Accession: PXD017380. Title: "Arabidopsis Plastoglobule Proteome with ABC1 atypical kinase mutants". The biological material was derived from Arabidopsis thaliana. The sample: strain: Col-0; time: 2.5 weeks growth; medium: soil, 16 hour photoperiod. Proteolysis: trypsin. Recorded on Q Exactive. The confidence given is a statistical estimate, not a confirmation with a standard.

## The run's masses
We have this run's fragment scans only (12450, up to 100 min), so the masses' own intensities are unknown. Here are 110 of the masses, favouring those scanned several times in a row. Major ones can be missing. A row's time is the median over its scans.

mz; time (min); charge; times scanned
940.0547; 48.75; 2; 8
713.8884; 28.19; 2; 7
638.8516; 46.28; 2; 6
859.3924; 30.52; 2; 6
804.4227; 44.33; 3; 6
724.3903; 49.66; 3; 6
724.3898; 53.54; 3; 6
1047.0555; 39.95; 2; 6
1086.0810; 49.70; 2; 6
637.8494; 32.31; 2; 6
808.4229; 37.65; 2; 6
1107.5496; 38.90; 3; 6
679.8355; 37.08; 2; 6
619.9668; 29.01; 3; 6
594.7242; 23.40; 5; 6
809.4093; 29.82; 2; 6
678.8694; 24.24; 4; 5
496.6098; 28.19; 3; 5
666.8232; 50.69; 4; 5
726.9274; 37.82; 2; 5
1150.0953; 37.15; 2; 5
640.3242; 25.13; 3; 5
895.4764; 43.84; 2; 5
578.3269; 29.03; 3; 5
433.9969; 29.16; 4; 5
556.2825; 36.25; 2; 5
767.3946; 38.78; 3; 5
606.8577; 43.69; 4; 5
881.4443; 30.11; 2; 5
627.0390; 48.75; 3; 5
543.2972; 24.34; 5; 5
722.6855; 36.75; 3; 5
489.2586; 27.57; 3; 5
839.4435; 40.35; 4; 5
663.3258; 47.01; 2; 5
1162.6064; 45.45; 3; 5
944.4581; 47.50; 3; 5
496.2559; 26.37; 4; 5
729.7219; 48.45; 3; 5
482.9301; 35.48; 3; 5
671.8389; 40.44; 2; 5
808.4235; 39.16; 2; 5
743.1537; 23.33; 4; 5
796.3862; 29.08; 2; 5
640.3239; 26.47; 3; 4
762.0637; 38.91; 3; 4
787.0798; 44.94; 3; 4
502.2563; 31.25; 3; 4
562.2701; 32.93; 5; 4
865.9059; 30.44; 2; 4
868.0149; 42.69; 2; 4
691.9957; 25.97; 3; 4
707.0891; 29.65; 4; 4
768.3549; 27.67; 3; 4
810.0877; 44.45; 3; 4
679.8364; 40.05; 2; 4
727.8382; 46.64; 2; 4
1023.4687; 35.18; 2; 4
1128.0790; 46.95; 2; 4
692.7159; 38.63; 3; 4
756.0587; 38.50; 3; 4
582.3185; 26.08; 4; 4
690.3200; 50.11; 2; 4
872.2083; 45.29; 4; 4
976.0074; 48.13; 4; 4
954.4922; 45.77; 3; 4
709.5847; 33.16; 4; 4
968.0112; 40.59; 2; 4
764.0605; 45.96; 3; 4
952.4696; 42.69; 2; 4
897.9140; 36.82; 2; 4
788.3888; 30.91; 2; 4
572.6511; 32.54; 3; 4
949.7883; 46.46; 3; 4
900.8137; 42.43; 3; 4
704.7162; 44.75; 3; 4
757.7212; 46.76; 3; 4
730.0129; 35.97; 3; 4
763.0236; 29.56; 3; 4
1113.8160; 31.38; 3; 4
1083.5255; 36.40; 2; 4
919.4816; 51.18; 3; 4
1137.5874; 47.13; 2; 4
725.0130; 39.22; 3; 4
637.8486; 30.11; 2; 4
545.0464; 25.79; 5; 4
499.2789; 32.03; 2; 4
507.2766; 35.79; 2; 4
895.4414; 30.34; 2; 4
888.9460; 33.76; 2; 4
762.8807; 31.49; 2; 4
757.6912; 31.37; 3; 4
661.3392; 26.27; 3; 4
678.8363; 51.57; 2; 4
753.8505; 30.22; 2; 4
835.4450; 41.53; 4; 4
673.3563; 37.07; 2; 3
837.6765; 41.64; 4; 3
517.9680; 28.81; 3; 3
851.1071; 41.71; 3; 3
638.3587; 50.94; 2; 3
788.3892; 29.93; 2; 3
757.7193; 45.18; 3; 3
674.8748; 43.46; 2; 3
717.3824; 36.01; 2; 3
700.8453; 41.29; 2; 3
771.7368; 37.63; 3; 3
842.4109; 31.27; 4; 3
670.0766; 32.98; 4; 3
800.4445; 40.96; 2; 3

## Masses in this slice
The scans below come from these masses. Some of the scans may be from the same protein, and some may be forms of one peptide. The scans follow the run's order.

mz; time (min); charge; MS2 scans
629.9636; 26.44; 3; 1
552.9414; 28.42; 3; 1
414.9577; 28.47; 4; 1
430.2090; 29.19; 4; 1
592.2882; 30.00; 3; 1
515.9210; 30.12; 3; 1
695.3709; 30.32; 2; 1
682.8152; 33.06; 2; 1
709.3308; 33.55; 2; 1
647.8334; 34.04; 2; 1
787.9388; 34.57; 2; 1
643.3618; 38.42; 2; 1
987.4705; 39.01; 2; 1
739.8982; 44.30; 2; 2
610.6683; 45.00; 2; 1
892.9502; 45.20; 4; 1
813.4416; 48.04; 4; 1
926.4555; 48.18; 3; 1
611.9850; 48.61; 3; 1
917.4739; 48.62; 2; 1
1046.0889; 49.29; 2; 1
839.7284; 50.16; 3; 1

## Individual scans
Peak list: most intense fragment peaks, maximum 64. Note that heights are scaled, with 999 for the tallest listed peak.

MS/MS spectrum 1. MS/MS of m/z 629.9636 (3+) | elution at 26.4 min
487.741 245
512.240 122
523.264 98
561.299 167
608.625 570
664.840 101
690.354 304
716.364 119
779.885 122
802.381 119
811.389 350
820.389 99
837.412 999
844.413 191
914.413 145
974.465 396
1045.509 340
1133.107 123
Suggested sequence: HEGATVTM(+15.99)AHFESAIDR, probability 90%
Source protein: ATP-dependent zinc metalloprotease FTSH 3, mitochondrial (FTSH3, Q84WU8)
Peak identities: 561.299 [y5], 690.354 [y6], 837.412 [y7], 974.465 [y8], 487.741 [y8++], 1045.509 [y9], 523.264 [y9++], 811.389 [y15++], 914.413 [b9], 820.389 [y7-NH3], 802.381 [y15-H2O++]

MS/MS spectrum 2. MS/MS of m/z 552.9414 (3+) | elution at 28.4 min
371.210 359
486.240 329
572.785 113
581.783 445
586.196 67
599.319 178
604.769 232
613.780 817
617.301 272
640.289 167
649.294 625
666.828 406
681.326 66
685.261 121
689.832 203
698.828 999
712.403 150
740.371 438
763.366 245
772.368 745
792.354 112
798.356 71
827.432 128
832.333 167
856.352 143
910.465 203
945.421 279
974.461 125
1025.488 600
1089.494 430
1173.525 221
Suggested sequence: LFVAHDM(+15.99)DLIDHSK, probability 99%
Source protein: Aspartate--tRNA ligase, chloroplastic/mitochondrial (At4g33760, F4JJT9)
Peak identities: 371.210 [y3], 599.319 [y5], 712.403 [y6], 827.432 [y7], 974.461 [y8], 1089.494 [y9], 613.780 [y10++], 649.294 [y11++], 698.828 [y12++], 772.368 [y13++], 945.421 [b8], 910.465 [y8-CH4SO], 581.783 [y10-CH4SO++], 604.769 [y10-H2O++], 617.301 [y11-CH4SO++], 640.289 [y11-H2O++], 689.832 [y12-H2O++], 740.371 [y13-CH4SO++], 763.366 [y13-H2O++]

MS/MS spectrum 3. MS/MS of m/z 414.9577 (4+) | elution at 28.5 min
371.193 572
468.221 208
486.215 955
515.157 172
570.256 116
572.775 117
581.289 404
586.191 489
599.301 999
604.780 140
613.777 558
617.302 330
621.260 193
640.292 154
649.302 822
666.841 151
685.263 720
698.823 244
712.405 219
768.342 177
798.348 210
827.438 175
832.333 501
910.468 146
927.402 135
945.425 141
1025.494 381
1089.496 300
Same neutral mass as scan 2, at another charge and at about the same time. The peaks in common include that scan's b8, y6, y7, y9, y10++, y11++ and y12++.
Suggested sequence: LFVAHDM(+15.99)DLIDHSK, probability 90%
Source protein: Aspartate--tRNA ligase, chloroplastic/mitochondrial (At4g33760, F4JJT9)
Peak identities: 712.405 [y6], 827.438 [y7], 1089.496 [y9], 613.777 [y10++], 649.302 [y11++], 698.823 [y12++], 945.425 [b8], 468.221 [y4-H2O], 910.468 [y8-CH4SO], 1025.494 [y9-CH4SO], 604.780 [y10-H2O++], 617.302 [y11-CH4SO++], 640.292 [y11-H2O++], 666.841 [y12-CH4SO++], 927.402 [b8-H2O], 515.157 [internal HDM(+15.99)D]

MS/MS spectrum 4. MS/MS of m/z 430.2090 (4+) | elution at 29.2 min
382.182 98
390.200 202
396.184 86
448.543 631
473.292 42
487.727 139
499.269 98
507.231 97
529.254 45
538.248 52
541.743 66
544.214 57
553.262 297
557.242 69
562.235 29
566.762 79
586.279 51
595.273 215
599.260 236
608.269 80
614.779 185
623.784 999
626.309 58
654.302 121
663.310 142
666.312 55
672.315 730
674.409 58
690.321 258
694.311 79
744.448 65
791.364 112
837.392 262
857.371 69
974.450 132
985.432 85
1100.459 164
Suggested sequence: INFPGGGTHFHYGADK, probability 99%
Source protein: Probable methyltransferase PMT1 (At3g23300, Q8H118) (or a close relative)
Peak identities: 390.200 [y4], 553.262 [y5], 690.321 [y6], 837.392 [y7], 974.450 [y8], 487.727 [y8++], 538.248 [y9++], 566.762 [y10++], 595.273 [y11++], 623.784 [y12++], 672.315 [y13++], 448.543 [y13+++], 614.779 [y12-H2O++], 663.310 [y13-H2O++], 507.231 [internal PGGGTH]

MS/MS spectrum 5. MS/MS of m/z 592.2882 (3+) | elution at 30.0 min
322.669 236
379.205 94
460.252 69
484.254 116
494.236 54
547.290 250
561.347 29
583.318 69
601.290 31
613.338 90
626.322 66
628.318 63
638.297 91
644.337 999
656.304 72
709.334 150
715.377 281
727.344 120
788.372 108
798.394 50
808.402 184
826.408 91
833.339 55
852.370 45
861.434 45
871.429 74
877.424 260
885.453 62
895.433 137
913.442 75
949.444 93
Suggested sequence: ELFEHAVSM(+15.99)APSDAVR, probability 99%
Source protein: Uncharacterized protein (At5g28740, A0A178ULT4)
Peak identities: 460.252 [y4], 547.290 [y5], 644.337 [y6], 322.669 [y6++], 715.377 [y7], 949.444 [y9], 656.304 [b5], 727.344 [b6], 826.408 [b7], 913.442 [b8], 626.322 [y6-H2O], 638.297 [b5-H2O], 709.334 [b6-H2O], 808.402 [b7-H2O], 895.433 [b8-H2O], 885.453 [a8]

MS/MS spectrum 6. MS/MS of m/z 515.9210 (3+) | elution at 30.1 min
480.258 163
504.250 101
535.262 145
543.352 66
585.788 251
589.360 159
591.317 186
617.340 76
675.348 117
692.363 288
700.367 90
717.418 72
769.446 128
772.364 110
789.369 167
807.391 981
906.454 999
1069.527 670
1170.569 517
Suggested sequence: FDITYVDTNSDKK, probability 99%
Source protein: Threonine--tRNA ligase, chloroplastic/mitochondrial 2 (EMB2761, F4IFC5)
Peak identities: 591.317 [y5], 692.363 [y6], 807.391 [y7], 906.454 [y8], 1069.527 [y9], 535.262 [y9++], 1170.569 [y10], 585.788 [y10++], 675.348 [y6-NH3], 789.369 [y7-H2O]

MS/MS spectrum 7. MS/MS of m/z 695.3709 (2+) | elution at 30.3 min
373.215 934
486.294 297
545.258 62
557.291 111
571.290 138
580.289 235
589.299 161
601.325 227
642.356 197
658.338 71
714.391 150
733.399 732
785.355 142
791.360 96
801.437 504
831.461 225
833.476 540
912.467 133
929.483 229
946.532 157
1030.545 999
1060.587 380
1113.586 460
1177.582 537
Suggested sequence: IVM(+15.99)TQSLDLPEK, probability 99%
Source protein: Riboflavin biosynthesis protein PYRR, chloroplastic (PYRR, Q9STY4)
Peak identities: 373.215 [y3], 486.294 [y4], 601.325 [y5], 714.391 [y6], 801.437 [y7], 929.483 [y8], 1030.545 [y9], 1177.582 [y10], 589.299 [b5], 912.467 [y8-NH3], 1113.586 [y10-CH4SO], 580.289 [y10-H2O++], 571.290 [b5-H2O]

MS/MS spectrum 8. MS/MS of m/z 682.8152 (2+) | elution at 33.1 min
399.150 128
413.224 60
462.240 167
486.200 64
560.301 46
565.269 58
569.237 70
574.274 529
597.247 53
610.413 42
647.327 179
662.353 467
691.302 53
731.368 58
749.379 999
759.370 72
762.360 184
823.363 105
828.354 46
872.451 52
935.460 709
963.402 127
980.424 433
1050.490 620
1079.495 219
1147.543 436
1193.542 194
Suggested sequence: unassigned

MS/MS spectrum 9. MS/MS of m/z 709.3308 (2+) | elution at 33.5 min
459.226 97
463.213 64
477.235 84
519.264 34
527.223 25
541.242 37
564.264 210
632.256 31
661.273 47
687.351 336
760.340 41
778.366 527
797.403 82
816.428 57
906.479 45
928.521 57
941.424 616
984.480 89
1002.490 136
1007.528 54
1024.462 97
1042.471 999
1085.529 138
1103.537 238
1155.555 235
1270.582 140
Compared with scan 6, this peptide measures about 128.09 Da lighter. Shifted by that mass: that scan's y5 to 463.213 (y4 here), y6 to 564.264 (y5 here), y8 to 778.366 (y7 here), y9 to 941.424 (y8 here), y10 to 1042.471 (y9 here).
Suggested sequence: FDITYVDTNSDK, probability 99%
Source protein: Threonine--tRNA ligase, chloroplastic/mitochondrial 2 (EMB2761, F4IFC5)
Peak identities: 463.213 [y4], 564.264 [y5], 778.366 [y7], 941.424 [y8], 1042.471 [y9], 1155.555 [y10], 1270.582 [y11], 477.235 [b4], 1024.462 [y9-H2O], 459.226 [b4-H2O]

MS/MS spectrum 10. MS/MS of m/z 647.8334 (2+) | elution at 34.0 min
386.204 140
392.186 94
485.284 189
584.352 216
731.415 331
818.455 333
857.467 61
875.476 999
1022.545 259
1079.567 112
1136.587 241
Suggested sequence: ASGGFGSFVVNPR, probability 99%
Source protein: Monocopper oxidase-like protein SKU5 (SKU5, Q9SU40)
Peak identities: 485.284 [y4], 584.352 [y5], 731.415 [y6], 818.455 [y7], 875.476 [y8], 1022.545 [y9], 1079.567 [y10], 1136.587 [y11], 857.467 [y8-H2O]

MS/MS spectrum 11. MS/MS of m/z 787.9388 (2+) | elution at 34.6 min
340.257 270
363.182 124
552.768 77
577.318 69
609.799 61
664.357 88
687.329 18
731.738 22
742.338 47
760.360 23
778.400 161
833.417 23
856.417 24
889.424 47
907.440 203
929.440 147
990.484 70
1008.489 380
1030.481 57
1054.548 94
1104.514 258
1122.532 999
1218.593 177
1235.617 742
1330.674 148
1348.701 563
Suggested sequence: LILLNTENSTLSEK, probability 99%
Source protein: WPP domain-interacting tail-anchored protein 1 (WIT1, Q8L7E5)
Peak identities: 577.318 [y5], 664.357 [y6], 778.400 [y7], 907.440 [y8], 1008.489 [y9], 1122.532 [y10], 1235.617 [y11], 1348.701 [y12], 340.257 [b3], 889.424 [y8-H2O], 990.484 [y9-H2O], 1104.514 [y10-H2O], 552.768 [y10-H2O++], 1218.593 [y11-NH3], 609.799 [y11-NH3++]

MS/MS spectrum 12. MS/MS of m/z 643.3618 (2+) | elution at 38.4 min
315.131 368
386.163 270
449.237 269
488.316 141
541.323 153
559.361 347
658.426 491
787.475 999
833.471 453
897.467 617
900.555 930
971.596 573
Suggested sequence: ADQALEVASLLR, probability 99%
Source protein: hypothetical protein (AT9943_LOCUS22122, A0A7G2FMF4)
Peak identities: 488.316 [y4], 559.361 [y5], 658.426 [y6], 787.475 [y7], 900.555 [y8], 971.596 [y9], 315.131 [b3], 386.163 [b4], 541.323 [y10-H2O++]

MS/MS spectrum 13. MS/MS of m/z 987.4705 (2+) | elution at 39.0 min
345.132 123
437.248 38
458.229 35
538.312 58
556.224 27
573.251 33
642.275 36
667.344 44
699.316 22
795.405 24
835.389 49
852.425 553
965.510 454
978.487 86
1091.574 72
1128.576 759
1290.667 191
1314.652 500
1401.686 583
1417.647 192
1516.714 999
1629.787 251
Suggested sequence: TENLDSWYLGQETYVR, probability 99%
Source protein: Monocopper oxidase-like protein SKU5 (SKU5, Q9SU40)
Peak identities: 437.248 [y3], 667.344 [y5], 795.405 [y6], 852.425 [y7], 965.510 [y8], 1128.576 [y9], 1314.652 [y10], 1401.686 [y11], 1516.714 [y12], 1629.787 [y13], 458.229 [b4], 573.251 [b5], 835.389 [y7-NH3], 556.224 [b5-NH3], 642.275 [b6-H2O]

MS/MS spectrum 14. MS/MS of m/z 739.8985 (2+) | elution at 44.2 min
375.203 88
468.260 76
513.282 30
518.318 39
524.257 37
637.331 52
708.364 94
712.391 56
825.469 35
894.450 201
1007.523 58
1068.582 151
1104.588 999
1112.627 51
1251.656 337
Suggested sequence: NIFPIWALGEYR, probability 99%
Source protein: Cycloartenol synthase (CAS1, P38605) (or a close relative)
Peak identities: 637.331 [y5], 708.364 [y6], 894.450 [y7], 1007.523 [y8], 1104.588 [y9], 1251.656 [y10], 375.203 [b3], 468.260 [internal PIWA]

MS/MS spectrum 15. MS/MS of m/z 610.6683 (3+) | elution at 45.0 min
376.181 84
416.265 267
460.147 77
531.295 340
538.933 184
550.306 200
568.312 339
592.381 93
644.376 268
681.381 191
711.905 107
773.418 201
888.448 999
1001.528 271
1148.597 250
Suggested sequence: QAAPSIIFIDEIDAIGR as its M+1 isotope, probability 99%
Source protein: ATP-dependent zinc metalloprotease FTSH 3, mitochondrial (FTSH3, Q84WU8)
Peak identities: 416.265 [y4], 531.295 [y5], 644.376 [y6], 773.418 [y7], 888.448 [y8], 1001.528 [y9], 1148.597 [y10], 568.312 [b6], 550.306 [b6-H2O]

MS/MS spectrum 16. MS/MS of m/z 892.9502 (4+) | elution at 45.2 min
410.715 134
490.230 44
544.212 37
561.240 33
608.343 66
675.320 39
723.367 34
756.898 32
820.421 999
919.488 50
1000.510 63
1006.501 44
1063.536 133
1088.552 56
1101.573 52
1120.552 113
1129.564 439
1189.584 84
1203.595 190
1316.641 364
Suggested sequence: LDNFLDKLEEVTIFHANSNGFTGSVPDFSNLK, probability 90%
Source protein: At1g49750 (At1g49750, Q9FXA1)
Peak identities: 608.343 [y5], 723.367 [y6], 820.421 [y7], 410.715 [y7++], 919.488 [y8], 1006.501 [y9], 1063.536 [y10], 490.230 [b4], 1088.552 [b9], 1000.510 [b17++], 1129.564 [b20++], 756.898 [b13-H2O++], 1120.552 [b20-H2O++], 1316.641 [b24-H2O++]

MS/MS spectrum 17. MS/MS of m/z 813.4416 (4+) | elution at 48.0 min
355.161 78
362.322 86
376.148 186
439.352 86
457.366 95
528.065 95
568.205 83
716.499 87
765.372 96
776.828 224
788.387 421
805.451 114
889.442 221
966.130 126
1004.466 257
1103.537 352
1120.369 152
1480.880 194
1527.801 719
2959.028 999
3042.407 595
Suggested sequence: VLPPITLPADAFPDYIPITIVDTPSSIDNR, probability 60%
Source protein: Mitochondrial Rho GTPase 2 (MIRO2, F4J0W4), if the peptide is right
Peak identities: 788.387 [y7], 889.442 [y8], 1004.466 [y9], 1103.537 [y10], 1527.801 [y14], 355.161 [internal PADA], 376.148 [internal PDY]

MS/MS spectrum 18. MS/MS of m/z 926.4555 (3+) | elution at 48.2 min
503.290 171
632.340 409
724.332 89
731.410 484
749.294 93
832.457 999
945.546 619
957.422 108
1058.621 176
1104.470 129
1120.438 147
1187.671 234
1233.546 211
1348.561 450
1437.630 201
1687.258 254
Suggested sequence: IDLEDQQDFEDLEELLTVEQTVR, probability 99%
Source protein: hypothetical protein (AT9943_LOCUS5207, A0A7G2E850)
Peak identities: 503.290 [y4], 632.340 [y5], 731.410 [y6], 832.457 [y7], 945.546 [y8], 1058.621 [y9], 1187.671 [y10], 957.422 [b8], 1233.546 [b10], 1348.561 [b11]

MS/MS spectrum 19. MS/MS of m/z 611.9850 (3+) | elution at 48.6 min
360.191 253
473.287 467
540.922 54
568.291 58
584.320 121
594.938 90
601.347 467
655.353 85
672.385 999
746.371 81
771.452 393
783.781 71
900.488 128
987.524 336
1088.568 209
Suggested sequence: DLLEQFTSEVAQLQGR, probability 90%
Source protein: Acyl-coenzyme A oxidase 3, peroxisomal (ACX3, P0CZ23)
Peak identities: 473.287 [y4], 601.347 [y5], 672.385 [y6], 771.452 [y7], 900.488 [y8], 987.524 [y9], 1088.568 [y10], 746.371 [b6], 584.320 [y5-NH3], 655.353 [y6-NH3]

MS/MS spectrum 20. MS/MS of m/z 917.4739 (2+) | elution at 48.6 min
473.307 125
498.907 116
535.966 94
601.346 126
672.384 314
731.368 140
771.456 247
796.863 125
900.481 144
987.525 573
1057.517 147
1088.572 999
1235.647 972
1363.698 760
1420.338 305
The same neutral mass as scan 19, in a different charge state and at about the same time. The peaks in common include that scan's y5, y6, y7, y8, y9 and y10.
Suggested sequence: DLLEQFTSEVAQLQGR, probability 99%
Source protein: Acyl-coenzyme A oxidase 3, peroxisomal (ACX3, P0CZ23)
Peak identities: 601.346 [y5], 672.384 [y6], 771.456 [y7], 900.481 [y8], 987.525 [y9], 1088.572 [y10], 1235.647 [y11], 1363.698 [y12]

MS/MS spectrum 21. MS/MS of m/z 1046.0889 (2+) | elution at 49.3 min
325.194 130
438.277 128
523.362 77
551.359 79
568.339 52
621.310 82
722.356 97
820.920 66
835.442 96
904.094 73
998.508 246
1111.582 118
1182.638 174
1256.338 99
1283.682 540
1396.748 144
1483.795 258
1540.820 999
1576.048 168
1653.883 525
Suggested sequence: LPLNLGSITALYLTFANNR, probability 99%
Source protein: At1g49750 (At1g49750, Q9FXA1)
Peak identities: 621.310 [y5], 722.356 [y6], 835.442 [y7], 998.508 [y8], 1111.582 [y9], 1182.638 [y10], 1283.682 [y11], 1396.748 [y12], 1483.795 [y13], 1540.820 [y14], 1653.883 [y15], 438.277 [b4], 551.359 [b5], 523.362 [a5]

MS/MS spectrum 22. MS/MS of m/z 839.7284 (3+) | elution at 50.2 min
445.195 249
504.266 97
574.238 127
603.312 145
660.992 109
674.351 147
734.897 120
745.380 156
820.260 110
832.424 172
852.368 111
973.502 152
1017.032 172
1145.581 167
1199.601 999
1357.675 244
Suggested sequence: (-17.03)-QFWEFDPNLGTPEDLAAVEEAR, probability 90%
Source protein: Cycloartenol synthase (CAS1, P38605)
Peak identities: 603.312 [y5], 674.351 [y6], 745.380 [y7], 973.502 [y9], 1199.601 [y11], 1357.675 [y13], 445.195 [b3], 574.238 [b4], 832.424 [y16-H2O++]

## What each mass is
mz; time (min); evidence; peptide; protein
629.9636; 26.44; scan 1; HEGATVTM(+15.99)AHFESAIDR; FTSH3
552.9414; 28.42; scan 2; LFVAHDM(+15.99)DLIDHSK; At4g33760
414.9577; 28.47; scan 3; LFVAHDM(+15.99)DLIDHSK; At4g33760
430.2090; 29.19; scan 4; INFPGGGTHFHYGADK; At3g23300 (or a close relative)
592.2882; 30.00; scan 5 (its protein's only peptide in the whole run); ELFEHAVSM(+15.99)APSDAVR; Uncharacterized protein (A0A178ULT4) (rests on one peptide)
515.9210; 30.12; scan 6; FDITYVDTNSDKK; EMB2761
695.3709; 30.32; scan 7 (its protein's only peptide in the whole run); IVM(+15.99)TQSLDLPEK; PYRR (rests on one peptide)
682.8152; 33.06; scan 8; unknown; -
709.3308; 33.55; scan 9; FDITYVDTNSDK; EMB2761
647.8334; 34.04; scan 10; ASGGFGSFVVNPR; SKU5
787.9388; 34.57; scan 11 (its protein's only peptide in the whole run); LILLNTENSTLSEK; WIT1 (rests on one peptide)
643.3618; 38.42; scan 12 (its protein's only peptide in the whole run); ADQALEVASLLR; hypothetical protein (A0A7G2FMF4) (rests on one peptide)
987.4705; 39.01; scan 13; TENLDSWYLGQETYVR; SKU5
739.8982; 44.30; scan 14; NIFPIWALGEYR; CAS1 (or a close relative)
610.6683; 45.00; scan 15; QAAPSIIFIDEIDAIGR as its M+1 isotope; FTSH3
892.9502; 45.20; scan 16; LDNFLDKLEEVTIFHANSNGFTGSVPDFSNLK; At1g49750 (Q9FXA1)
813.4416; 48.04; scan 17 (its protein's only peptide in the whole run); VLPPITLPADAFPDYIPITIVDTPSSIDNR (uncertain); MIRO2, if the peptide is right (rests on one peptide)
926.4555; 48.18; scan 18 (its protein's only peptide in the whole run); IDLEDQQDFEDLEELLTVEQTVR; hypothetical protein (A0A7G2E850) (rests on one peptide)
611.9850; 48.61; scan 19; DLLEQFTSEVAQLQGR; ACX3
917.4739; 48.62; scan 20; DLLEQFTSEVAQLQGR; ACX3
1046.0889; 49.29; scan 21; LPLNLGSITALYLTFANNR; At1g49750 (Q9FXA1)
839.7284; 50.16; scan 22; (-17.03)-QFWEFDPNLGTPEDLAAVEEAR; CAS1

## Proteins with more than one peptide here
- Scans 1 and 15: 2 peptides of ATP-dependent zinc metalloprotease FTSH 3, mitochondrial (FTSH3, Q84WU8). These scans cover residues 412-428 and 547-563 of its 809 residues.
- Scans 6 and 9: 2 peptides of Threonine--tRNA ligase, chloroplastic/mitochondrial 2 (EMB2761, F4IFC5). These scans cover residues 506-518 of its 650 residues.
- Scans 10 and 13: 2 peptides of Monocopper oxidase-like protein SKU5 (SKU5, Q9SU40). These scans cover residues 132-144 and 511-526 of its 587 residues.
- Scans 14 and 22: 2 peptides of Cycloartenol synthase (CAS1, P38605). These scans cover residues 24-45 and 739-750 of its 759 residues. 1 of the peptides could also come from a close relative.
- Scans 16 and 21: 2 peptides of At1g49750 (At1g49750, Q9FXA1). These scans cover residues 191-222 and 285-303 of its 494 residues.